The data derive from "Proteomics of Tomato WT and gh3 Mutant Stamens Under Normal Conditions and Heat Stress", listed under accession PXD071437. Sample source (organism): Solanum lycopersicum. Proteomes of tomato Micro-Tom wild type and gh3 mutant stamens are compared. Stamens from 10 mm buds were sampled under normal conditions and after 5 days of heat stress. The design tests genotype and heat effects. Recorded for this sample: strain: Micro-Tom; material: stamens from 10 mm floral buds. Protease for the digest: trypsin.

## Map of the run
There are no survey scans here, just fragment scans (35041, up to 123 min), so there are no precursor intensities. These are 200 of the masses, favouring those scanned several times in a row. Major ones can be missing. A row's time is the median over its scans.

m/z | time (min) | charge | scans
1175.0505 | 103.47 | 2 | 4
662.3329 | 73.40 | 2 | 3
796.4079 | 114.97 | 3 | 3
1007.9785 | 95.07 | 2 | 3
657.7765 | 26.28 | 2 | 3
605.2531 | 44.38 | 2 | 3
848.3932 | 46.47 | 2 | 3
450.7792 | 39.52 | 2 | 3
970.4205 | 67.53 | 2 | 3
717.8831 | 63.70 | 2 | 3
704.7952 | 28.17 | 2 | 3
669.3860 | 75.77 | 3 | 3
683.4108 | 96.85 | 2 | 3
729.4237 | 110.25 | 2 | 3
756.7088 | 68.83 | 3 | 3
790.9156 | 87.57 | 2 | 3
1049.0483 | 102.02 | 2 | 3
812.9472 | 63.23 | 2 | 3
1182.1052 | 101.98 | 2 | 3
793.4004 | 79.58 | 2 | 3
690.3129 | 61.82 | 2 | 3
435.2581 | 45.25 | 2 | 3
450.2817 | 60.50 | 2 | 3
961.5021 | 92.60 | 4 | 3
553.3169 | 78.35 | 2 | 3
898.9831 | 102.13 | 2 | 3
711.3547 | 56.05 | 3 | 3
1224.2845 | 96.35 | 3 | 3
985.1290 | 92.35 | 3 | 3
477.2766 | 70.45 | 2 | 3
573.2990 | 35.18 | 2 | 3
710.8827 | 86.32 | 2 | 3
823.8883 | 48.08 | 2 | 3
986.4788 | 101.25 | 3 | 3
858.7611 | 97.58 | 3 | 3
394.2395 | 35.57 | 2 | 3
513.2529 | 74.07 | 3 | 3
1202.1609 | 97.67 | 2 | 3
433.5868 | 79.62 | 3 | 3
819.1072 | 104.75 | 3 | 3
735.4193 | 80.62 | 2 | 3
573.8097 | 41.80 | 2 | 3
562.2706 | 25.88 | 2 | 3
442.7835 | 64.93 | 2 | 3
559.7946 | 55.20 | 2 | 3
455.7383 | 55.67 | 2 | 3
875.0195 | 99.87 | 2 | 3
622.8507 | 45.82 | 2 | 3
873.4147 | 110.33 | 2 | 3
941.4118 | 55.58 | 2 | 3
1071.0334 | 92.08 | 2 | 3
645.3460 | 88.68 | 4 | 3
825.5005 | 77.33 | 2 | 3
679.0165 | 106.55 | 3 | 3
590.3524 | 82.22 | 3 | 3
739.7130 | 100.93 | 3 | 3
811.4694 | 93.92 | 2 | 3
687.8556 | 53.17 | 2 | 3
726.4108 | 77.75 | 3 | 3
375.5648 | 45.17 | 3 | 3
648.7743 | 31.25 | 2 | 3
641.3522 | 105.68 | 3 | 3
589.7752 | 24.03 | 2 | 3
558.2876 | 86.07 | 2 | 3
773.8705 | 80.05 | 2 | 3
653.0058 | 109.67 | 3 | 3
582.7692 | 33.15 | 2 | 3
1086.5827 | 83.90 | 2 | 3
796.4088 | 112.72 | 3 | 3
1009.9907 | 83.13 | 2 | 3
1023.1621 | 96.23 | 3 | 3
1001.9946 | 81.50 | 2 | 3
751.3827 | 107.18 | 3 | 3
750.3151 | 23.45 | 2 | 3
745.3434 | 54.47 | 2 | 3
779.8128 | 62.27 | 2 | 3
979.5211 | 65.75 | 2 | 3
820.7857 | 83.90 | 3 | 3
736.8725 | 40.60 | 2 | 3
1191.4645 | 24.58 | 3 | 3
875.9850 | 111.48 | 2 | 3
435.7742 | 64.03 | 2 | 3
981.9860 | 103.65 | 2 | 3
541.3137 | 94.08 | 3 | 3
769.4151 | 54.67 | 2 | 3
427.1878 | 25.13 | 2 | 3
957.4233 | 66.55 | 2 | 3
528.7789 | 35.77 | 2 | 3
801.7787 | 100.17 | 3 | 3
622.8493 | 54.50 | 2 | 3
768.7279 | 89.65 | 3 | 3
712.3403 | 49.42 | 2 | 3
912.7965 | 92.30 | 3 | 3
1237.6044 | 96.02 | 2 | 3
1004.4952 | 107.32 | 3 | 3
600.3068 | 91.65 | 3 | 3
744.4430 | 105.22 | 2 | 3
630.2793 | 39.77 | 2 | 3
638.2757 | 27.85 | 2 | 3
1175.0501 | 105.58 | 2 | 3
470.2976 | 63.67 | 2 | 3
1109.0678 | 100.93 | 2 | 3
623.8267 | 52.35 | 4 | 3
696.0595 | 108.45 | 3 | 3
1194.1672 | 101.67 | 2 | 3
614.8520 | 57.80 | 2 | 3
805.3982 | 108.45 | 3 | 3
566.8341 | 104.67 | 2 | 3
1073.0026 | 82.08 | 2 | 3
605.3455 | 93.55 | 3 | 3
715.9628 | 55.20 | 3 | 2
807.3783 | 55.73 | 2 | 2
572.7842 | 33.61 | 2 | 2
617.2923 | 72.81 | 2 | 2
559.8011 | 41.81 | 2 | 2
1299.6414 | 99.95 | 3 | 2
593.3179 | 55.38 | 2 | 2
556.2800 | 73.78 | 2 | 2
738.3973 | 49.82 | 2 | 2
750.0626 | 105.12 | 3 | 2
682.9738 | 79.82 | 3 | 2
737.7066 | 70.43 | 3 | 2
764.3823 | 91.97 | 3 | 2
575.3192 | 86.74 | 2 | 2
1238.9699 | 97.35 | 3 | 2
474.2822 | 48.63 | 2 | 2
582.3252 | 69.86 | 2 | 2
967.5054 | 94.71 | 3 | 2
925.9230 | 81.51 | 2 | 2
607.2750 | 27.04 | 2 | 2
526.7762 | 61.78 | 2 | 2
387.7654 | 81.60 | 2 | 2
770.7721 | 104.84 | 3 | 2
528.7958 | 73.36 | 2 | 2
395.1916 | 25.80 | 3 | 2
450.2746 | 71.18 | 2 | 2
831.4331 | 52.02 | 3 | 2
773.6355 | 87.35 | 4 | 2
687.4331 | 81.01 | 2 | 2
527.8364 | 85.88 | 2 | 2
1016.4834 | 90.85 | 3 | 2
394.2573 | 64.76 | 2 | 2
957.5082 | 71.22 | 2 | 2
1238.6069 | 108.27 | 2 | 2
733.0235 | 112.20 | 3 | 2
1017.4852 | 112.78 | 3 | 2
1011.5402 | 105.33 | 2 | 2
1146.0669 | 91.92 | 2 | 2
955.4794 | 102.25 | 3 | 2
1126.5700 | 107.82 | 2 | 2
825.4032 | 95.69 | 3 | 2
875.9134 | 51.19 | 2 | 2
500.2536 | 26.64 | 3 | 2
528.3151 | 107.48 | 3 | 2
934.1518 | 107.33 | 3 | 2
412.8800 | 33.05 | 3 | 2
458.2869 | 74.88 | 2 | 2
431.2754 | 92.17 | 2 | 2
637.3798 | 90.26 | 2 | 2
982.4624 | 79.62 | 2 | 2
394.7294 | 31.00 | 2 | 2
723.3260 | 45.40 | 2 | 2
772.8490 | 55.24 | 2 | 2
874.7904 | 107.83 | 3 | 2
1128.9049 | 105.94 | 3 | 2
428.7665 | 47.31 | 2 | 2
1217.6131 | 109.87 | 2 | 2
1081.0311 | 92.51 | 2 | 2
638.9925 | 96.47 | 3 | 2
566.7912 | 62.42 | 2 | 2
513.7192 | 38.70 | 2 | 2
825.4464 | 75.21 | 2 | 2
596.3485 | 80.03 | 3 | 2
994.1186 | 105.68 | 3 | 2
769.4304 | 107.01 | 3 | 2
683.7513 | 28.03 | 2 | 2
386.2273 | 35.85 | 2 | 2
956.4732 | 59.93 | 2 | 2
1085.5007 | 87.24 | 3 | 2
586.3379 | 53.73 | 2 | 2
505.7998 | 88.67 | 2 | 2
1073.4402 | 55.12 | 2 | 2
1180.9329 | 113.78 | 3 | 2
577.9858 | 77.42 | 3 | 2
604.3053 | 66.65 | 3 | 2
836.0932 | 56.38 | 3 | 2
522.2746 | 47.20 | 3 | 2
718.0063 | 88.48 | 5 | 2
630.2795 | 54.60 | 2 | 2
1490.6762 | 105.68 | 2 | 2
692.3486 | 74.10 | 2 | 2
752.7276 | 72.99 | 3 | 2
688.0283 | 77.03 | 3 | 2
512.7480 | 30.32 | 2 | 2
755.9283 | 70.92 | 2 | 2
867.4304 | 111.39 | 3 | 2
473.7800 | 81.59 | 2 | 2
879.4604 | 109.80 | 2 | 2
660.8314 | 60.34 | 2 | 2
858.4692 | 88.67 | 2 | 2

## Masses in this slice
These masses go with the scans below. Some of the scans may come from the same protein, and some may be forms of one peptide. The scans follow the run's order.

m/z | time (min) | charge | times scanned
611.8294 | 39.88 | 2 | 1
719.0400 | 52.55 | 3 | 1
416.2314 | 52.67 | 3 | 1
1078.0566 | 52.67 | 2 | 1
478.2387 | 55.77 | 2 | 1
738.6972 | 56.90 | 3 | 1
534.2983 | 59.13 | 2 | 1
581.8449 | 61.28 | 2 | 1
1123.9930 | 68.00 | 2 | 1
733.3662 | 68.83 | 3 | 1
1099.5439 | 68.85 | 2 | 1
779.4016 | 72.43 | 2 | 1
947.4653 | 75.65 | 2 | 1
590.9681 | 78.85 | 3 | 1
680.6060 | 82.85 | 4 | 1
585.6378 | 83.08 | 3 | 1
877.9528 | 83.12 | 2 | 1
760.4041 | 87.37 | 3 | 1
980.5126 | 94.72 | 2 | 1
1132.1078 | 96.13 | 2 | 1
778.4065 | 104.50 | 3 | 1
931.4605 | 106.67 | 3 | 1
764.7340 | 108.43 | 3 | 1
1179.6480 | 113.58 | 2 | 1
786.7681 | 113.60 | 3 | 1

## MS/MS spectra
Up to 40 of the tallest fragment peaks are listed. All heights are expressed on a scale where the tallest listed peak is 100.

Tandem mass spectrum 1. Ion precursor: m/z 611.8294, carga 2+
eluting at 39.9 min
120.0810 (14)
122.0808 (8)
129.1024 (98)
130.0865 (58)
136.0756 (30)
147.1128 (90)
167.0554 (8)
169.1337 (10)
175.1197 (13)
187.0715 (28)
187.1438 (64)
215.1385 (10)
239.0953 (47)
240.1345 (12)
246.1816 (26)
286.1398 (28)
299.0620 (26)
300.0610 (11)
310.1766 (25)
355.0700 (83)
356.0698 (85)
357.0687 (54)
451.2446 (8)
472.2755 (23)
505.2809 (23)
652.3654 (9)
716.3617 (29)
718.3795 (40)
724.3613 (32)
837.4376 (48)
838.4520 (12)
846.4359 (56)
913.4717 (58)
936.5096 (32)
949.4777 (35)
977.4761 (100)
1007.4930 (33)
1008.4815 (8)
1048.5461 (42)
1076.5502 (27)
Fragment annotation: none made
Peptide: not identified

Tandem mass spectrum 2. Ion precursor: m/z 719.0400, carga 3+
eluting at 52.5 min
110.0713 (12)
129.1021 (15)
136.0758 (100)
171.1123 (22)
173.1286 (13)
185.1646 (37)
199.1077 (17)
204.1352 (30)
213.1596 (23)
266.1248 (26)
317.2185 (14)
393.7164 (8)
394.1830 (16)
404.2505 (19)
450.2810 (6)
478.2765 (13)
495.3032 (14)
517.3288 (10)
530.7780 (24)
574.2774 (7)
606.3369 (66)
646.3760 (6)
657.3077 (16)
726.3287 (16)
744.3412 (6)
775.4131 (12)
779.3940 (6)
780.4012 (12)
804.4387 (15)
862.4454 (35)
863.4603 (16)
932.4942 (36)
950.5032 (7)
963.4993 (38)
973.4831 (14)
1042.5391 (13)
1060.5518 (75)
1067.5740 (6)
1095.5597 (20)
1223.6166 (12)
Fragment annotation: 204.1352 -> y(2), 317.2185 -> y(3), 404.2505 -> y(4), 517.3288 -> y(5), 646.3760 -> y(6), 775.4131 -> y(7), 862.4454 -> y(8), 963.4993 -> y(9), 1060.5518 -> y(10), 530.7780 -> y(10)++, 1223.6166 -> y(11), 213.1596 -> b(2), 478.2765 -> b(4), 606.3369 -> b(5), 804.4387 -> b(7), 932.4942 -> b(8), 1095.5597 -> b(9), 129.1021 -> y(1)-H2O, 1042.5391 -> y(10)-H2O, 393.7164 -> b(7)-H2O++, 185.1646 -> a(2), 450.2810 -> a(4), 171.1123 -> internal IG, 199.1077 -> internal PT, 266.1248 -> internal QH, 394.1830 -> internal QHQ, 657.3077 -> internal PTSEEL, 110.0713 -> imm(H), 136.0758 -> imm(Y)
Peptide: LVQHQPTQYPTSEELSIGK
Confidence: high
Protein: GTP-binding protein SAR1A (LOC101244997, A0A3Q7EQ86)

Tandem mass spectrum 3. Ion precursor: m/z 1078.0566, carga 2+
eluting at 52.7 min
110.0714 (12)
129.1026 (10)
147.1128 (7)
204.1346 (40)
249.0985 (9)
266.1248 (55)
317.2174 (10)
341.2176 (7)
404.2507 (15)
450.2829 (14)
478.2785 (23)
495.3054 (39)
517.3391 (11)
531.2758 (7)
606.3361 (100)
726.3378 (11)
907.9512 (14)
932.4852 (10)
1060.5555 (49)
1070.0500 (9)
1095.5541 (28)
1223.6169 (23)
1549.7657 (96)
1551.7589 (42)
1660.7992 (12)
The same neutral mass as scan 2, in a different charge state and at about the same time. Recurring here: scan 2's b(8), b(9), y(2), y(3), y(4), y(5), y(10) and y(11).
Fragment annotation: 147.1128 -> y(1), 204.1346 -> y(2), 317.2174 -> y(3), 404.2507 -> y(4), 517.3391 -> y(5), 1060.5555 -> y(10), 1223.6169 -> y(11), 1549.7657 -> y(14), 907.9512 -> y(16)++, 341.2176 -> b(3), 478.2785 -> b(4), 606.3361 -> b(5), 932.4852 -> b(8), 1095.5541 -> b(9), 129.1026 -> y(1)-H2O, 1660.7992 -> y(15)-NH3, 450.2829 -> a(4), 266.1248 -> internal QH, 110.0714 -> imm(H)
Peptide: LVQHQPTQYPTSEELSIGK
Confidence: high
Protein: GTP-binding protein SAR1A (LOC101244997, A0A3Q7EQ86)

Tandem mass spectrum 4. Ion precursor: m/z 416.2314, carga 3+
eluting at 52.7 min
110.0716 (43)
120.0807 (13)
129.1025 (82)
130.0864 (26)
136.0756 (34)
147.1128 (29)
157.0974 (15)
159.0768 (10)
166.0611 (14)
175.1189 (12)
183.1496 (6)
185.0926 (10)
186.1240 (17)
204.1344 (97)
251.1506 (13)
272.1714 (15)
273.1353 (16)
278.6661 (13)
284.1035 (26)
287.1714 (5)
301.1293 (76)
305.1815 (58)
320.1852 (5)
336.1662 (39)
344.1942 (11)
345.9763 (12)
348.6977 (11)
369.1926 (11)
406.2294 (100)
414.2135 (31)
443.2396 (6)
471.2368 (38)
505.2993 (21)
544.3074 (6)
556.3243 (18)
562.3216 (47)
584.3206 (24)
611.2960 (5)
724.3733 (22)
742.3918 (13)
Fragment annotation: 147.1128 -> y(1), 204.1344 -> y(2), 305.1815 -> y(3), 406.2294 -> y(4), 505.2993 -> y(5), 562.3216 -> y(6), 301.1293 -> b(2), 414.2135 -> b(3), 471.2368 -> b(4), 584.3206 -> b(5), 742.3918 -> b(7), 129.1025 -> y(1)-H2O, 130.0864 -> y(1)-NH3, 186.1240 -> y(2)-H2O, 287.1714 -> y(3)-H2O, 544.3074 -> y(6)-H2O, 724.3733 -> b(7)-H2O, 273.1353 -> a(2), 443.2396 -> a(4), 556.3243 -> a(5), 157.0974 -> internal GV, 159.0768 -> internal TG, 251.1506 -> internal HL, 110.0716 -> imm(H), 136.0756 -> imm(Y)
Peptide: YHLGLTGVTTGK
Confidence: high
Protein: GTP-binding protein SAR1A (LOC101244997, A0A3Q7EQ86)

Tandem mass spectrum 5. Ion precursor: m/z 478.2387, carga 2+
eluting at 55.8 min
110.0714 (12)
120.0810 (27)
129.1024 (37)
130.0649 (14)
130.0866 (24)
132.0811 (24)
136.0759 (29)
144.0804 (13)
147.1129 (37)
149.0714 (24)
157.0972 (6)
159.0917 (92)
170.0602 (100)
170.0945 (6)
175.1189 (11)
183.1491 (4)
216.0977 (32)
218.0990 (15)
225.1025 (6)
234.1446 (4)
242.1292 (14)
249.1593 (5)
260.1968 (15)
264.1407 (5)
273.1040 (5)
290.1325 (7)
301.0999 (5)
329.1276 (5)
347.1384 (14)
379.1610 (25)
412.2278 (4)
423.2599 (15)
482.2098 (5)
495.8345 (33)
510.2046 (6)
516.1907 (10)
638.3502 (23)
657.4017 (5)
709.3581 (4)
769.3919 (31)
Fragment annotation: 147.1129 -> y(1), 260.1968 -> y(2), 423.2599 -> y(3), 638.3502 -> y(5), 769.3919 -> y(6), 129.1024 -> y(1)-H2O, 130.0866 -> y(1)-NH3, 516.1907 -> b(4)-NH3, 290.1325 -> a(2), 329.1276 -> internal MSQ-H2O, 347.1384 -> internal MSQ, 379.1610 -> internal SQY, 510.2046 -> internal MSQY, 136.0759 -> imm(Y), 159.0917 -> imm(W)
Peptide: WMSQYIK
Confidence: high
Protein: GTP-binding protein SAR1A (LOC101244997, A0A3Q7EQ86)

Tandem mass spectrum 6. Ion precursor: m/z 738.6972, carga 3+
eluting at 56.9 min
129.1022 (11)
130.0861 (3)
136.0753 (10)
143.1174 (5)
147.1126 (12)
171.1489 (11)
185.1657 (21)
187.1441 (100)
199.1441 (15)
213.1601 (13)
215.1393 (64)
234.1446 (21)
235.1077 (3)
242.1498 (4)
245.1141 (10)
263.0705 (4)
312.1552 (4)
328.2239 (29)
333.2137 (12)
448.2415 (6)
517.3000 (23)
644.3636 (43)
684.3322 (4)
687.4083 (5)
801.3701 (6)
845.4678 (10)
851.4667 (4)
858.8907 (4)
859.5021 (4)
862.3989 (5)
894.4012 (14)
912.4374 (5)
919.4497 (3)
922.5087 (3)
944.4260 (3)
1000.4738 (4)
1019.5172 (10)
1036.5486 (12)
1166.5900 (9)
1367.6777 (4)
Fragment annotation: 147.1126 -> y(1), 234.1446 -> y(2), 333.2137 -> y(3), 448.2415 -> y(4), 644.3636 -> y(6), 859.5021 -> y(8), 1019.5172 -> y(9), 1166.5900 -> y(10), 1367.6777 -> y(12), 684.3322 -> y(12)++, 801.3701 -> y(14)++, 858.8907 -> y(15)++, 894.4012 -> y(16)++, 1000.4738 -> y(18)++, 215.1393 -> b(2), 328.2239 -> b(3), 129.1022 -> y(1)-H2O, 130.0861 -> y(1)-NH3, 862.3989 -> y(16)-CH4SO++, 187.1441 -> a(2), 185.1657 -> internal LV-CO, 213.1601 -> internal LV, 263.0705 -> internal DM(+15.99), 312.1552 -> internal PVD
Peptide: TILVADM(+15.99)SSNFC(+57.02)SKPVDVSK
Confidence: high
Protein: Phosphoserine aminotransferase (A0A3Q7F688)

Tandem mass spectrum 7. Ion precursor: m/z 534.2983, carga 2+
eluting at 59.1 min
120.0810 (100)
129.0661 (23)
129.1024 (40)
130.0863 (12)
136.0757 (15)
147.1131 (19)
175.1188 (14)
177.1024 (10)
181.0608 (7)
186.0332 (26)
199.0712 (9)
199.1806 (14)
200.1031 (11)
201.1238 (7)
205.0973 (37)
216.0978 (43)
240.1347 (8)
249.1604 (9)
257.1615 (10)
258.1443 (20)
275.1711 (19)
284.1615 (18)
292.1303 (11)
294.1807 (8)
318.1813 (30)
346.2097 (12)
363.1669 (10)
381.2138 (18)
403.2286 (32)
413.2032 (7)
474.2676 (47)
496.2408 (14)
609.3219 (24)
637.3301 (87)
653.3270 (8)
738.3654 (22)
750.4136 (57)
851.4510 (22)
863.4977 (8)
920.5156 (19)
Fragment annotation: 147.1131 -> y(1), 275.1711 -> y(2), 346.2097 -> y(3), 403.2286 -> y(4), 474.2676 -> y(5), 637.3301 -> y(6), 750.4136 -> y(7), 863.4977 -> y(8), 920.5156 -> y(9), 205.0973 -> b(2), 318.1813 -> b(3), 129.1024 -> y(1)-H2O, 130.0863 -> y(1)-NH3, 257.1615 -> y(2)-H2O, 258.1443 -> y(2)-NH3, 177.1024 -> a(2), 129.0661 -> internal AG, 200.1031 -> internal AQ, 292.1303 -> internal YAG, 363.1669 -> internal YAGA, 120.0810 -> imm(F), 136.0757 -> imm(Y)
Peptide: FGIIYAGAQK
Confidence: high
Protein: Phosphoserine aminotransferase (A0A3Q7F688)

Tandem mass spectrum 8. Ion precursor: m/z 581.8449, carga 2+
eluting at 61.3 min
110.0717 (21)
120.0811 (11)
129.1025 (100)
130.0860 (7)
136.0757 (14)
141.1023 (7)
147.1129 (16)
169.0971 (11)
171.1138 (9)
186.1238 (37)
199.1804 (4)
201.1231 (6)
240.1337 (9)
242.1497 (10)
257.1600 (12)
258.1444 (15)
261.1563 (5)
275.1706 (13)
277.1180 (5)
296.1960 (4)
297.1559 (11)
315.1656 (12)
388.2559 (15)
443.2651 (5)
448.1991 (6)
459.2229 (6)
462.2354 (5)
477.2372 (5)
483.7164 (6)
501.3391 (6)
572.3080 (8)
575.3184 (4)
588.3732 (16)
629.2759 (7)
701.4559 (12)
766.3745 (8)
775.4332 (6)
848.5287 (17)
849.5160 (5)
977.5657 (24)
Fragment annotation: 147.1129 -> y(1), 275.1706 -> y(2), 388.2559 -> y(3), 501.3391 -> y(4), 588.3732 -> y(5), 701.4559 -> y(6), 848.5287 -> y(7), 977.5657 -> y(8), 186.1238 -> b(2), 315.1656 -> b(3), 462.2354 -> b(4), 575.3184 -> b(5), 775.4332 -> b(7), 129.1025 -> y(1)-H2O, 130.0860 -> y(1)-NH3, 257.1600 -> y(2)-H2O, 258.1444 -> y(2)-NH3, 169.0971 -> b(2)-NH3, 297.1559 -> b(3)-H2O, 201.1231 -> internal LS, 242.1497 -> internal IQ, 277.1180 -> internal EF, 477.2372 -> internal EFLS, 120.0811 -> imm(F)
Peptide: GKEFLSIIQK
Confidence: high
Protein: Phosphoserine aminotransferase (A0A3Q7F688)

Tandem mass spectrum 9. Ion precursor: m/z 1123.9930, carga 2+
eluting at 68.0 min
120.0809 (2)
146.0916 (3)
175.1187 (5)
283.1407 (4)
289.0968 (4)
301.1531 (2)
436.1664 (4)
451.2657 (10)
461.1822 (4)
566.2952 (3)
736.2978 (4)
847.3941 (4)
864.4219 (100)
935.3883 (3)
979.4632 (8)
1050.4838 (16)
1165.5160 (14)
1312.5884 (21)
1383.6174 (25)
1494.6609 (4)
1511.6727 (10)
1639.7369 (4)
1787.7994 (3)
Fragment annotation: 175.1187 -> y(1), 451.2657 -> y(3), 566.2952 -> y(4), 864.4219 -> y(7), 979.4632 -> y(8), 1050.4838 -> y(9), 1165.5160 -> y(10), 1312.5884 -> y(11), 1383.6174 -> y(12), 1511.6727 -> y(13), 1639.7369 -> y(14), 301.1531 -> b(3), 461.1822 -> b(4), 736.2978 -> b(6), 847.3941 -> y(7)-NH3, 1494.6609 -> y(13)-NH3, 283.1407 -> b(3)-H2O, 289.0968 -> internal QC(+57.02), 436.1664 -> internal QC(+57.02)F, 120.0809 -> imm(F)
Peptide: ATQC(+57.02)FQQAFDADPSNDLYR
Confidence: high
Protein: Mitochondrial import receptor subunit TOM20 (A0A3Q7F2H4)

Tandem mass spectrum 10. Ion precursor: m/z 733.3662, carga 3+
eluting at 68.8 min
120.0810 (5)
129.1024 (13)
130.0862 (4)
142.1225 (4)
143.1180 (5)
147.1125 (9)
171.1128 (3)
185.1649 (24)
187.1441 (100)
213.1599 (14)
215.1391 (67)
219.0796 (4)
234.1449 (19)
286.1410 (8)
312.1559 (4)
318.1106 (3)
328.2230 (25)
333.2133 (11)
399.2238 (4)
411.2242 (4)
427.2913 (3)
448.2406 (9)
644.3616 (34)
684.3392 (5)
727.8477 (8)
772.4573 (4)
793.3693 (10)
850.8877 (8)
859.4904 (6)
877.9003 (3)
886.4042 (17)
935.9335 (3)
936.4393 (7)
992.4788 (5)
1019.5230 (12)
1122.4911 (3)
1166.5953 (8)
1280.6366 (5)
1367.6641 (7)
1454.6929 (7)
Relative to scan 6, this peptide measures about 15.99 Da lighter. The peaks in common include that scan's y(3), y(4), y(6), y(8), y(9), y(10), y(12) and y(12)++. Moved by the same mass, divided by the ion's charge: that scan's y(14)++ to 793.3693, y(15)++ to 850.8877, y(16)++ to 886.4042, y(18)++ to 992.4788.
Fragment annotation: 147.1125 -> y(1), 234.1449 -> y(2), 333.2133 -> y(3), 448.2406 -> y(4), 644.3616 -> y(6), 772.4573 -> y(7), 859.4904 -> y(8), 1019.5230 -> y(9), 1166.5953 -> y(10), 1280.6366 -> y(11), 1367.6641 -> y(12), 684.3392 -> y(12)++, 1454.6929 -> y(13), 727.8477 -> y(13)++, 793.3693 -> y(14)++, 850.8877 -> y(15)++, 886.4042 -> y(16)++, 935.9335 -> y(17)++, 992.4788 -> y(18)++, 215.1391 -> b(2), 328.2230 -> b(3), 427.2913 -> b(4), 129.1024 -> y(1)-H2O, 130.0862 -> y(1)-NH3, 187.1441 -> a(2), 143.1180 -> internal VA-CO, 171.1128 -> internal VA, 185.1649 -> internal LV-CO, 213.1599 -> internal LV, 219.0796 -> internal MS, 286.1410 -> internal VAD, 312.1559 -> internal PVD, 318.1106 -> internal ADM, 399.2238 -> internal LVAD, 411.2242 -> internal PVDV, 120.0810 -> imm(F), 936.4393 -> y(17)++ 13C
Peptide: TILVADMSSNFC(+57.02)SKPVDVSK
Confidence: high
Protein: Phosphoserine aminotransferase (A0A3Q7F688)

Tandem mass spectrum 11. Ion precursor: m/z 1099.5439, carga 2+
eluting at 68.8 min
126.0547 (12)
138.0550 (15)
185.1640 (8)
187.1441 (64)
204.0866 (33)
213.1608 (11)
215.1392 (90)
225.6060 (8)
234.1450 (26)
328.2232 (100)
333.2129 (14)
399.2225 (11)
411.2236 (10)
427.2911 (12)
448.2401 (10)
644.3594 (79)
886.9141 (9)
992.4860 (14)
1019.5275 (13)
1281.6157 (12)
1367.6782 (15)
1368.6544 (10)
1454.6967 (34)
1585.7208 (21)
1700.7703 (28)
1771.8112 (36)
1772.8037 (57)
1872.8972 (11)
The same neutral mass as scan 10, in a different charge state and at about the same time. The peaks in common include scan 10's y(2), y(3), y(4), y(6), y(9), y(12), y(13) and y(18)++.
Fragment annotation: 234.1450 -> y(2), 333.2129 -> y(3), 448.2401 -> y(4), 644.3594 -> y(6), 1019.5275 -> y(9), 1367.6782 -> y(12), 1454.6967 -> y(13), 1585.7208 -> y(14), 1700.7703 -> y(15), 1771.8112 -> y(16), 992.4860 -> y(18)++, 215.1392 -> b(2), 328.2232 -> b(3), 427.2911 -> b(4), 187.1441 -> a(2), 185.1640 -> internal LV-CO, 213.1608 -> internal LV, 399.2225 -> internal LVAD, 411.2236 -> internal PVDV, 1772.8037 -> y(16) 13C
Peptide: TILVADMSSNFC(+57.02)SKPVDVSK
Confidence: high
Protein: Phosphoserine aminotransferase (A0A3Q7F688)

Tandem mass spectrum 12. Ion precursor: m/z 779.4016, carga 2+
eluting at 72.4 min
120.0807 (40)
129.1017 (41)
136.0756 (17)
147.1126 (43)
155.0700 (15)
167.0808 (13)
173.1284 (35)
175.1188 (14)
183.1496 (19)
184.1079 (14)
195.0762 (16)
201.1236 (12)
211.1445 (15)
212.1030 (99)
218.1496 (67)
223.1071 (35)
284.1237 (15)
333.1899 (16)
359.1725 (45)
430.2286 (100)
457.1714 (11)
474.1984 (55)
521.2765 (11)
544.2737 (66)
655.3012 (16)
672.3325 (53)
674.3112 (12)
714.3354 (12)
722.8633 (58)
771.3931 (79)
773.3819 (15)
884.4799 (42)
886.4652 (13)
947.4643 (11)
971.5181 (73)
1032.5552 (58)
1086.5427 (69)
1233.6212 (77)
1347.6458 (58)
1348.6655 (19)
Fragment annotation: 147.1126 -> y(1), 218.1496 -> y(2), 430.2286 -> y(4), 544.2737 -> y(5), 672.3325 -> y(6), 771.3931 -> y(7), 884.4799 -> y(8), 971.5181 -> y(9), 1086.5427 -> y(10), 1233.6212 -> y(11), 1347.6458 -> y(12), 722.8633 -> y(13)++, 211.1445 -> b(2), 674.3112 -> b(6), 886.4652 -> b(8), 129.1017 -> y(1)-H2O, 201.1236 -> y(2)-NH3, 655.3012 -> y(6)-NH3, 714.3354 -> y(13)-NH3++, 183.1496 -> a(2), 184.1079 -> internal PN-CO, 212.1030 -> internal PN, 284.1237 -> internal PDA, 359.1725 -> internal PNF, 474.1984 -> internal PNFD, 120.0807 -> imm(F)
Peptide: IPNFDSLVQNPDAK
Confidence: high
Protein: Phosphoserine aminotransferase (A0A3Q7F688)

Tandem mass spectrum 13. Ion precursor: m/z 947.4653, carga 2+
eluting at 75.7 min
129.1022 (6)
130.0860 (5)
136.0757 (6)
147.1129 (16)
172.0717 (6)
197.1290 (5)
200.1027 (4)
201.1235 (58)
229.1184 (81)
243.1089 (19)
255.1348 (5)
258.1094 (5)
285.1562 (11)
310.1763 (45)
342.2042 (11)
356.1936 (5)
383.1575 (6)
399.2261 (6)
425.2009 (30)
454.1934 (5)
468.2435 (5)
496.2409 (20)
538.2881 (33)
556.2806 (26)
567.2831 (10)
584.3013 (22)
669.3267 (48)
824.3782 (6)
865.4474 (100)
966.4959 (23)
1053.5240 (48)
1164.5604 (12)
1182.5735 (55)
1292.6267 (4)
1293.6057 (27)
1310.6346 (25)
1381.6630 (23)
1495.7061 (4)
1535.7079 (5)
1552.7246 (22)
Fragment annotation: 147.1129 -> y(1), 310.1763 -> y(2), 425.2009 -> y(3), 538.2881 -> y(4), 669.3267 -> y(5), 865.4474 -> y(7), 966.4959 -> y(8), 1053.5240 -> y(9), 1182.5735 -> y(10), 1310.6346 -> y(11), 1381.6630 -> y(12), 1495.7061 -> y(13), 1552.7246 -> y(14), 229.1184 -> b(2), 342.2042 -> b(3), 399.2261 -> b(4), 584.3013 -> b(6), 129.1022 -> y(1)-H2O, 130.0860 -> y(1)-NH3, 1164.5604 -> y(10)-H2O, 1292.6267 -> y(11)-H2O, 1293.6057 -> y(11)-NH3, 1535.7079 -> y(14)-NH3, 496.2409 -> b(5)-NH3, 567.2831 -> b(6)-NH3, 824.3782 -> b(8)-NH3, 201.1235 -> a(2), 172.0717 -> internal GN, 197.1290 -> internal PV, 200.1027 -> internal AQ, 243.1089 -> internal GNA, 258.1094 -> internal QE, 285.1562 -> internal IGN, 356.1936 -> internal IGNA, 556.2806 -> internal PVMLD, 136.0757 -> imm(Y)
Peptide: DLIGNAQESTPVMLDYK
Confidence: high
Protein: Phosphoserine aminotransferase (A0A3Q7F688)

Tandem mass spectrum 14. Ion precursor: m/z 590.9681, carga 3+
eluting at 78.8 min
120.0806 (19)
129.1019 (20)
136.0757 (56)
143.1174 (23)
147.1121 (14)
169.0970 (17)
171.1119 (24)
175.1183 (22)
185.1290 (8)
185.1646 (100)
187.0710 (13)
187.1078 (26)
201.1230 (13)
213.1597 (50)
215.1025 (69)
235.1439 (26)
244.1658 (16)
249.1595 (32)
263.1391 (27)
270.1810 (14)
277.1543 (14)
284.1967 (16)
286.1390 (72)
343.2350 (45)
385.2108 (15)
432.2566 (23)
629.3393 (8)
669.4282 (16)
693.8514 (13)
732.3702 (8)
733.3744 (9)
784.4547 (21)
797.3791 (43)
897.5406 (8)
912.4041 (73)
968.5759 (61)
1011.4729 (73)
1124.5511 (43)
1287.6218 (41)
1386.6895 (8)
Fragment annotation: 175.1183 -> y(1), 432.2566 -> y(3), 797.3791 -> y(6), 912.4041 -> y(7), 1011.4729 -> y(8), 1124.5511 -> y(9), 1287.6218 -> y(10), 1386.6895 -> y(11), 693.8514 -> y(11)++, 215.1025 -> b(2), 286.1390 -> b(3), 385.2108 -> b(4), 187.1078 -> a(2), 143.1174 -> internal AV-CO, 171.1119 -> internal AV, 185.1646 -> internal LV-CO, 187.0710 -> internal DA, 213.1597 -> internal LV, 235.1439 -> internal VY-CO, 249.1595 -> internal YL-CO, 263.1391 -> internal VY, 270.1810 -> internal AVV, 277.1543 -> internal YL, 136.0757 -> imm(Y)
Peptide: VDAVVYLVDSYDKER
Confidence: high
Protein: GTP-binding protein SAR1A (LOC101244997, A0A3Q7EQ86)

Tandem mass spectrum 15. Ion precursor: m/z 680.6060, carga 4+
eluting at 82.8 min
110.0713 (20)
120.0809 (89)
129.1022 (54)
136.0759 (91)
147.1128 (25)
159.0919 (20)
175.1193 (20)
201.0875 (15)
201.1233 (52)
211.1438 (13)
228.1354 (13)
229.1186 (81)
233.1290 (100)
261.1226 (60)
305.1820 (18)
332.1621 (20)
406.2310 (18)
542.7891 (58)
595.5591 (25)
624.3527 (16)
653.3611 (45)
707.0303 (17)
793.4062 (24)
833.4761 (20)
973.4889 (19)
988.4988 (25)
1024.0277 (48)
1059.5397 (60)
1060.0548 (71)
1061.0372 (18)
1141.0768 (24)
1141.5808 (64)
Relative to scan 4, this peptide measures about 1472.72 Da heavier. Shared peaks include that scan's y(1), y(3) and y(4).
Fragment annotation: 147.1128 -> y(1), 305.1820 -> y(3), 406.2310 -> y(4), 833.4761 -> y(9), 1024.0277 -> y(19)++, 1059.5397 -> y(20)++, 1141.0768 -> y(21)++, 793.4062 -> y(22)+++, 229.1186 -> b(2), 129.1022 -> y(1)-H2O, 201.1233 -> a(2), 211.1438 -> internal IP, 233.1290 -> internal PY-CO, 261.1226 -> internal PY, 332.1621 -> internal PYA, 110.0713 -> imm(H), 136.0759 -> imm(Y)
Peptide: IDIPYAASEDELRYHLGLTGVTTGK
Confidence: fairly high
Protein: GTP-binding protein SAR1A (LOC101244997, A0A3Q7EQ86)

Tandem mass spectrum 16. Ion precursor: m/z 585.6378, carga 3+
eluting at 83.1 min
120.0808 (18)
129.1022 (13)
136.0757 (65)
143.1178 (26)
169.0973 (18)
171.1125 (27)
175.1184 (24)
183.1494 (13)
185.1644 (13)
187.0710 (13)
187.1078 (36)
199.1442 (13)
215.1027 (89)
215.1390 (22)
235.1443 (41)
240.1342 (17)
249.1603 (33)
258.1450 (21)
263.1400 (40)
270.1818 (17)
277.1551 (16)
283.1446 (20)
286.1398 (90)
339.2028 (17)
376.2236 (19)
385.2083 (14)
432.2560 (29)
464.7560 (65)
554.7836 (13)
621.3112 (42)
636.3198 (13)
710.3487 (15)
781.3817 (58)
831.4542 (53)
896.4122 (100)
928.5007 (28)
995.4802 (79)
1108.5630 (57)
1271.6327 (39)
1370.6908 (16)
Fragment annotation: 175.1184 -> y(1), 432.2560 -> y(3), 710.3487 -> y(5), 781.3817 -> y(6), 896.4122 -> y(7), 995.4802 -> y(8), 1108.5630 -> y(9), 554.7836 -> y(9)++, 1271.6327 -> y(10), 636.3198 -> y(10)++, 1370.6908 -> y(11), 215.1027 -> b(2), 286.1398 -> b(3), 385.2083 -> b(4), 187.1078 -> a(2), 258.1450 -> a(3), 143.1178 -> internal AV-CO, 171.1125 -> internal AV, 187.0710 -> internal DA, 199.1442 -> internal VV, 235.1443 -> internal VY-CO, 249.1603 -> internal YL-CO, 263.1400 -> internal VY, 270.1818 -> internal AVV, 277.1551 -> internal YL, 376.2236 -> internal VYL, 136.0757 -> imm(Y)
Peptide: VDAVVYLVDAYDKER
Confidence: high
Protein: a variant or close relative of GTP-binding protein SAR1A (LOC101244997, A0A3Q7EQ86)

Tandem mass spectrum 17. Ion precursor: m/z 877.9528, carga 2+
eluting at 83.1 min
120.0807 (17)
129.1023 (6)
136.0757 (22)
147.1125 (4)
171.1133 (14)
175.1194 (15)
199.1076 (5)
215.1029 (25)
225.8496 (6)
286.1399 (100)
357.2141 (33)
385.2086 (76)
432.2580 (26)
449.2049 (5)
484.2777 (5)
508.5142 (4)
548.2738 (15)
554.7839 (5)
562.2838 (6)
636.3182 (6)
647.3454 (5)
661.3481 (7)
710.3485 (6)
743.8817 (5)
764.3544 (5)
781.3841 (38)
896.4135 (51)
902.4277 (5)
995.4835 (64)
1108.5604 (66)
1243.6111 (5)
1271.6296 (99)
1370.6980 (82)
Same neutral mass as scan 16, in a different charge state and at about the same time. Shared peaks include that scan's y(6), y(7), y(8), y(9), y(9)++, y(10), y(10)++ and y(11).
Fragment annotation: 175.1194 -> y(1), 432.2580 -> y(3), 710.3485 -> y(5), 781.3841 -> y(6), 896.4135 -> y(7), 995.4835 -> y(8), 1108.5604 -> y(9), 554.7839 -> y(9)++, 1271.6296 -> y(10), 636.3182 -> y(10)++, 1370.6980 -> y(11), 215.1029 -> b(2), 286.1399 -> b(3), 385.2086 -> b(4), 484.2777 -> b(5), 647.3454 -> b(6), 764.3544 -> y(6)-NH3, 357.2141 -> a(4), 171.1133 -> internal AV, 449.2049 -> internal VDAY, 136.0757 -> imm(Y)
Peptide: VDAVVYLVDAYDKER
Confidence: high
Protein: a variant or close relative of GTP-binding protein SAR1A (LOC101244997, A0A3Q7EQ86)

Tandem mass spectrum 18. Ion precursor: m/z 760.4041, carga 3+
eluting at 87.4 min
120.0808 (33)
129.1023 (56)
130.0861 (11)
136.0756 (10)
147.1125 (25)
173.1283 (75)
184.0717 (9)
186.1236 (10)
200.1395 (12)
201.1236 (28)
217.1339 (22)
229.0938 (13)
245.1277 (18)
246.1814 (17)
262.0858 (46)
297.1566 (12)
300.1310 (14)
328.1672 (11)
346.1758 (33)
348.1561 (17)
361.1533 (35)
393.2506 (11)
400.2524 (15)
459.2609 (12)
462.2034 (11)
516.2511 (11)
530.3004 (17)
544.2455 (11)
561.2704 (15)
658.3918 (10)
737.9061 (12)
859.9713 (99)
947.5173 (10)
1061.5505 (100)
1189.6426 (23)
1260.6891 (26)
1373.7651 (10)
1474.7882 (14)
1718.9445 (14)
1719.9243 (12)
Fragment annotation: 147.1125 -> y(1), 246.1814 -> y(2), 393.2506 -> y(3), 1061.5505 -> y(9), 1189.6426 -> y(10), 1260.6891 -> y(11), 1373.7651 -> y(12), 737.9061 -> y(13)++, 1718.9445 -> y(15), 859.9713 -> y(15)++, 201.1236 -> b(2), 348.1561 -> b(3), 462.2034 -> b(4), 561.2704 -> b(5), 129.1023 -> y(1)-H2O, 130.0861 -> y(1)-NH3, 544.2455 -> b(5)-NH3, 173.1283 -> a(2), 200.1395 -> internal AK, 217.1339 -> internal PF-CO, 245.1277 -> internal PF, 262.0858 -> internal M(+15.99)N, 328.1672 -> internal PFT-H2O, 346.1758 -> internal PFT, 361.1533 -> internal M(+15.99)NV, 459.2609 -> internal PFTL, 530.3004 -> internal PFTLA, 658.3918 -> internal PFTLAK, 120.0808 -> imm(F)
Peptide: SLM(+15.99)NVPFTLAKPELEAEFVK
Confidence: high
Protein: Phosphoserine aminotransferase (A0A3Q7F688)

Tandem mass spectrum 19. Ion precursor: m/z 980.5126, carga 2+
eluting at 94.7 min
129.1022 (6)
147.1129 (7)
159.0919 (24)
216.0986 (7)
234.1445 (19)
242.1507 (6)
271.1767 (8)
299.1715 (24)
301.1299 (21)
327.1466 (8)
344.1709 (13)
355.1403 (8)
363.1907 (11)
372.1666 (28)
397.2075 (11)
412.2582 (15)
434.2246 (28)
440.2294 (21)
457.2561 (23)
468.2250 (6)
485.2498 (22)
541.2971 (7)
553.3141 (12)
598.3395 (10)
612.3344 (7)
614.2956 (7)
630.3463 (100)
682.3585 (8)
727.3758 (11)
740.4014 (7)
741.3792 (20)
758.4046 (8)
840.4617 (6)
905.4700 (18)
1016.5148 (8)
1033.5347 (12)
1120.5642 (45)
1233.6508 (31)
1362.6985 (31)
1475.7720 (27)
Fragment annotation: 147.1129 -> y(1), 234.1445 -> y(2), 363.1907 -> y(3), 434.2246 -> y(4), 630.3463 -> y(6), 758.4046 -> y(7), 905.4700 -> y(8), 1033.5347 -> y(9), 1120.5642 -> y(10), 1233.6508 -> y(11), 1362.6985 -> y(12), 1475.7720 -> y(13), 301.1299 -> b(3), 372.1666 -> b(4), 485.2498 -> b(5), 598.3395 -> b(6), 727.3758 -> b(7), 840.4617 -> b(8), 129.1022 -> y(1)-H2O, 612.3344 -> y(6)-H2O, 740.4014 -> y(7)-H2O, 741.3792 -> y(7)-NH3, 1016.5148 -> y(9)-NH3, 344.1709 -> a(4), 457.2561 -> a(5), 216.0986 -> internal SQ, 242.1507 -> internal GAL, 299.1715 -> internal GGAL, 397.2075 -> internal PVAE, 159.0919 -> imm(W)
Peptide: WGGALLELSQFQPVAESK
Confidence: high
Protein: Mitochondrial import receptor subunit TOM20 (A0A3Q7F2H4)

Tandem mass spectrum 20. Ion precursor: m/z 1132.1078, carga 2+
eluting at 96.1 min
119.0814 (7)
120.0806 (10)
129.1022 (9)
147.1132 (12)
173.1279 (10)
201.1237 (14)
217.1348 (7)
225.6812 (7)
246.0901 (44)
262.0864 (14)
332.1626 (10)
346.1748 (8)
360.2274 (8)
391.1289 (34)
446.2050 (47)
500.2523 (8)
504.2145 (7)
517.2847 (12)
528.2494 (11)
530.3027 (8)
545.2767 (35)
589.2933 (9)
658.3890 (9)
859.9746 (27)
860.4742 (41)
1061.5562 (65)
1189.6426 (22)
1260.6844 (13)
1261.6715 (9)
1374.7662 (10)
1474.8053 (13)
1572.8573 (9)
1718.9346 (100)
Relative to scan 18, the neutral mass is about 15.99 Da lighter. Shared peaks include that scan's b(2), y(1), y(9), y(10), y(11), y(15) and y(15)++. Moved by the same mass: that scan's b(3) to 332.1626, b(4) to 446.2050, b(5) to 545.2767.
Fragment annotation: 147.1132 -> y(1), 1061.5562 -> y(9), 1189.6426 -> y(10), 1260.6844 -> y(11), 1474.8053 -> y(13), 1718.9346 -> y(15), 859.9746 -> y(15)++, 201.1237 -> b(2), 332.1626 -> b(3), 446.2050 -> b(4), 545.2767 -> b(5), 129.1022 -> y(1)-H2O, 528.2494 -> b(5)-NH3, 173.1279 -> a(2), 517.2847 -> a(5), 246.0901 -> internal MN, 346.1748 -> internal PFT, 658.3890 -> internal PFTLAK, 120.0806 -> imm(F), 860.4742 -> y(15)++ 13C
Peptide: SLMNVPFTLAKPELEAEFVK
Confidence: fairly high
Protein: Phosphoserine aminotransferase (A0A3Q7F688)
Apparently also in the isolation window: TC(+57.02)EIFVVGITPFPSHTC(+57.02)C(+57.02)NNLIIMNDNVK [z=3] - 262.0864 -> b(2), 360.2274 -> y(3), 391.1289 -> b(3), 504.2145 -> b(4), 589.2933 -> y(5)

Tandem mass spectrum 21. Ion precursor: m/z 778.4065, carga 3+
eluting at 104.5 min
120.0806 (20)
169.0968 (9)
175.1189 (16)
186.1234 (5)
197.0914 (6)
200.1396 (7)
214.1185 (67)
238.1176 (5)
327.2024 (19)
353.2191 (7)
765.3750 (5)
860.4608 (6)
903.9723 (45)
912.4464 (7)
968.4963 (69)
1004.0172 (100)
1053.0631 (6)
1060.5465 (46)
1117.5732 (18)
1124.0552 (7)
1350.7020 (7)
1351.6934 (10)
Fragment annotation: 175.1189 -> y(1), 765.3750 -> y(6), 912.4464 -> y(7), 1350.7020 -> y(11), 860.4608 -> y(14)++, 903.9723 -> y(15)++, 968.4963 -> y(16)++, 1004.0172 -> y(17)++, 1060.5465 -> y(18)++, 1117.5732 -> y(19)++, 214.1185 -> b(2), 327.2024 -> b(3), 197.0914 -> b(2)-NH3, 186.1234 -> a(2), 120.0806 -> imm(F)
Peptide: VNLAESNVRPLEVFMC(+57.02)SIVR
Confidence: high
Protein: GTP-binding protein SAR1A (LOC101244997, A0A3Q7EQ86)

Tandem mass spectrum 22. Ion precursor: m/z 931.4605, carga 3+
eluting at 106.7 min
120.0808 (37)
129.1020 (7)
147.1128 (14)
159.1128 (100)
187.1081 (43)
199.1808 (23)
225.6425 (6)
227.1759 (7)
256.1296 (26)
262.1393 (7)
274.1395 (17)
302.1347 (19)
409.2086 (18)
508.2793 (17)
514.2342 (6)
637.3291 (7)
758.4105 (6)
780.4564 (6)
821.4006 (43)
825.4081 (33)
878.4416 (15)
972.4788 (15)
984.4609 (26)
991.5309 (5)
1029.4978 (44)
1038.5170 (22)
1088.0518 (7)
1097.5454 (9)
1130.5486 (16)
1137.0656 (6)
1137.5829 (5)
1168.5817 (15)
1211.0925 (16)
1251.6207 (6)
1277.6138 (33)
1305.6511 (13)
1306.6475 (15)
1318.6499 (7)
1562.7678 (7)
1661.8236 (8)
Fragment annotation: none made
Peptide: unassigned

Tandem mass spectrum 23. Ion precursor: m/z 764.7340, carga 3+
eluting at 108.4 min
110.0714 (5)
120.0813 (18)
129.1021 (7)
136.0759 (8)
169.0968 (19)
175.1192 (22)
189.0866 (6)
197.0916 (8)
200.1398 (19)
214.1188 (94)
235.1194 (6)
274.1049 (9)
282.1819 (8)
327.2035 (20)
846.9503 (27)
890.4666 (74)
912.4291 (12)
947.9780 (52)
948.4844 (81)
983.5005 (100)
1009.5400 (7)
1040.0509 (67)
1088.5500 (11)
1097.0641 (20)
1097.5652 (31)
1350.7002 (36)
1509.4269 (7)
Fragment annotation: 175.1192 -> y(1), 1350.7002 -> y(11), 846.9503 -> y(14)++, 890.4666 -> y(15)++, 947.9780 -> y(16)++, 983.5005 -> y(17)++, 1040.0509 -> y(18)++, 1097.0641 -> y(19)++, 214.1188 -> b(2), 327.2035 -> b(3), 1088.5500 -> y(19)-NH3++, 197.0916 -> b(2)-NH3, 274.1049 -> internal ADS, 120.0813 -> imm(F), 948.4844 -> y(16)++ 13C, 1097.5652 -> y(19)++ 13C
Peptide: VNLADSSVRPLEVFMC(+57.02)SIVR
Confidence: fairly high
Protein: a variant or close relative of GTP-binding protein SAR1A (LOC101244997, A0A3Q7EQ86)

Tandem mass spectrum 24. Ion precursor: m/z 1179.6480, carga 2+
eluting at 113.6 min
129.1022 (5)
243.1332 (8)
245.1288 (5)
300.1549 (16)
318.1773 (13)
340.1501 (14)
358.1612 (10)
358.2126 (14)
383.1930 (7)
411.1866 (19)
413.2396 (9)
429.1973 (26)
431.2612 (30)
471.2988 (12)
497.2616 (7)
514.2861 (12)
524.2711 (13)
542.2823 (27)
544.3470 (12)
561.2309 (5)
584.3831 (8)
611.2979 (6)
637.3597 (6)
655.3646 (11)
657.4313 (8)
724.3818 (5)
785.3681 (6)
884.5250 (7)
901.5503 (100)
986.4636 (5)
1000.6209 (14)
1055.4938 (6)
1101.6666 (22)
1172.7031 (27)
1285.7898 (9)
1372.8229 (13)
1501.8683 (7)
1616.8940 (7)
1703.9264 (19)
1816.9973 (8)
Fragment annotation: 318.1773 -> y(3), 431.2612 -> y(4), 544.3470 -> y(5), 657.4313 -> y(6), 901.5503 -> y(8), 1000.6209 -> y(9), 1101.6666 -> y(10), 1172.7031 -> y(11), 1285.7898 -> y(12), 1372.8229 -> y(13), 1501.8683 -> y(14), 1616.8940 -> y(15), 1703.9264 -> y(16), 1816.9973 -> y(17), 243.1332 -> b(2), 358.1612 -> b(3), 429.1973 -> b(4), 542.2823 -> b(5), 655.3646 -> b(6), 986.4636 -> b(9), 129.1022 -> y(1)-H2O, 884.5250 -> y(8)-NH3, 340.1501 -> b(3)-H2O, 411.1866 -> b(4)-H2O, 524.2711 -> b(5)-H2O, 637.3597 -> b(6)-H2O, 724.3818 -> b(7)-H2O, 1055.4938 -> b(10)-H2O, 514.2861 -> a(5), 245.1288 -> internal PF, 300.1549 -> internal LDA, 358.2126 -> internal PFL, 413.2396 -> internal LDAL, 471.2988 -> internal PFLI, 584.3831 -> internal PFLIL
Peptide: ELDALLSDESLATVPFLILGNK
Confidence: high
Protein: GTP-binding protein SAR1A (LOC101244997, A0A3Q7EQ86)

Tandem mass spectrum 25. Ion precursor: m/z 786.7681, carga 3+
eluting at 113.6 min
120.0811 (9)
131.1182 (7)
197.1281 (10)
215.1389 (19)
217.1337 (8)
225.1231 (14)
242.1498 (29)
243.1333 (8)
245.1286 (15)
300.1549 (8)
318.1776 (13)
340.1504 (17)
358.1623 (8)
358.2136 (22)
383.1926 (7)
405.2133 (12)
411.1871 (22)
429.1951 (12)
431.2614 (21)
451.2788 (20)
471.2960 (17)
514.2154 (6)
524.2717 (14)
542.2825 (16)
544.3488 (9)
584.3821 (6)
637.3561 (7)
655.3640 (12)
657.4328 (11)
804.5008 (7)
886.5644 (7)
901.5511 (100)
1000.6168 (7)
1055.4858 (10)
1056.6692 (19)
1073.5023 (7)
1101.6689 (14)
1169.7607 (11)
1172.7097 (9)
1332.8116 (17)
The same neutral mass as scan 24, at another charge and at about the same time. Recurring here: scan 24's y(3), y(4), y(5), y(6), y(8), y(9), y(10) and y(11).
Fragment annotation: 318.1776 -> y(3), 431.2614 -> y(4), 544.3488 -> y(5), 657.4328 -> y(6), 804.5008 -> y(7), 901.5511 -> y(8), 451.2788 -> y(8)++, 1000.6168 -> y(9), 1101.6689 -> y(10), 1172.7097 -> y(11), 243.1333 -> b(2), 358.1623 -> b(3), 429.1951 -> b(4), 542.2825 -> b(5), 655.3640 -> b(6), 1073.5023 -> b(10), 225.1231 -> b(2)-H2O, 340.1504 -> b(3)-H2O, 411.1871 -> b(4)-H2O, 524.2717 -> b(5)-H2O, 637.3561 -> b(6)-H2O, 1055.4858 -> b(10)-H2O, 215.1389 -> a(2), 197.1281 -> internal VP, 217.1337 -> internal PF-CO, 245.1286 -> internal PF, 300.1549 -> internal LDA, 358.2136 -> internal PFL, 471.2960 -> internal PFLI, 584.3821 -> internal PFLIL, 120.0811 -> imm(F)
Peptide: ELDALLSDESLATVPFLILGNK
Confidence: high
Protein: GTP-binding protein SAR1A (LOC101244997, A0A3Q7EQ86)

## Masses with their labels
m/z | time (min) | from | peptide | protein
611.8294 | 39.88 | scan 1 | unknown | -
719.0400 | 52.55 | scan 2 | LVQHQPTQYPTSEELSIGK | GTP-binding protein SAR1A (A0A3Q7EQ86)
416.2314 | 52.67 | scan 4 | YHLGLTGVTTGK | GTP-binding protein SAR1A (A0A3Q7EQ86)
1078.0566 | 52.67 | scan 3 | LVQHQPTQYPTSEELSIGK | GTP-binding protein SAR1A (A0A3Q7EQ86)
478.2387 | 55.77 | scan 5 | WMSQYIK | GTP-binding protein SAR1A (A0A3Q7EQ86)
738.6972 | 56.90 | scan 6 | TILVADM(+15.99)SSNFC(+57.02)SKPVDVSK | Phosphoserine aminotransferase (A0A3Q7F688)
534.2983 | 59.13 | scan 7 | FGIIYAGAQK | Phosphoserine aminotransferase (A0A3Q7F688)
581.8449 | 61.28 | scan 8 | GKEFLSIIQK | Phosphoserine aminotransferase (A0A3Q7F688)
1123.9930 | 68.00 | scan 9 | ATQC(+57.02)FQQAFDADPSNDLYR | Mitochondrial import receptor subunit TOM20 (A0A3Q7F2H4)
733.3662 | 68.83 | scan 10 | TILVADMSSNFC(+57.02)SKPVDVSK | Phosphoserine aminotransferase (A0A3Q7F688)
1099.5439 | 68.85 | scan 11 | TILVADMSSNFC(+57.02)SKPVDVSK | Phosphoserine aminotransferase (A0A3Q7F688)
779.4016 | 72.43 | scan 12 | IPNFDSLVQNPDAK | Phosphoserine aminotransferase (A0A3Q7F688)
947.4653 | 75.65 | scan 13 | DLIGNAQESTPVMLDYK | Phosphoserine aminotransferase (A0A3Q7F688)
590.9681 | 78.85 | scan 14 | VDAVVYLVDSYDKER | GTP-binding protein SAR1A (A0A3Q7EQ86)
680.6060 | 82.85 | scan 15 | IDIPYAASEDELRYHLGLTGVTTGK | GTP-binding protein SAR1A (A0A3Q7EQ86)
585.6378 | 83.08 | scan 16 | VDAVVYLVDAYDKER | a variant or close relative of GTP-binding protein SAR1A (A0A3Q7EQ86)
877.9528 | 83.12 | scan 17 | VDAVVYLVDAYDKER | a variant or close relative of GTP-binding protein SAR1A (A0A3Q7EQ86)
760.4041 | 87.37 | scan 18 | SLM(+15.99)NVPFTLAKPELEAEFVK | Phosphoserine aminotransferase (A0A3Q7F688)
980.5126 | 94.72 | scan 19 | WGGALLELSQFQPVAESK | Mitochondrial import receptor subunit TOM20 (A0A3Q7F2H4)
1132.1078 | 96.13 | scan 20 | SLMNVPFTLAKPELEAEFVK | Phosphoserine aminotransferase (A0A3Q7F688)
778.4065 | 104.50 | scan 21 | VNLAESNVRPLEVFMC(+57.02)SIVR | GTP-binding protein SAR1A (A0A3Q7EQ86)
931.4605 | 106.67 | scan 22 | unknown | -
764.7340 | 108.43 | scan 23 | VNLADSSVRPLEVFMC(+57.02)SIVR | a variant or close relative of GTP-binding protein SAR1A (A0A3Q7EQ86)
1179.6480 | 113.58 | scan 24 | ELDALLSDESLATVPFLILGNK | GTP-binding protein SAR1A (A0A3Q7EQ86)
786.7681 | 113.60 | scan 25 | ELDALLSDESLATVPFLILGNK | GTP-binding protein SAR1A (A0A3Q7EQ86)

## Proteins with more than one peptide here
- Scans 2, 3, 4, 5, 14, 15, 16, 17, 21, 23, 24 and 25: 9 peptides of GTP-binding protein SAR1A (LOC101244997, A0A3Q7EQ86) or of its close relatives.
- Scans 6, 7, 8, 10, 11, 12, 13, 18 and 20: 6 peptides of Phosphoserine aminotransferase (A0A3Q7F688). These scans cover residues 10-19, 97-110, 136-165, 180-196 and 264-283 of its 330 residues.
- Scans 9 and 19: 2 peptides of Mitochondrial import receptor subunit TOM20 (A0A3Q7F2H4). These scans cover residues 37-54 and 105-123 of its 175 residues.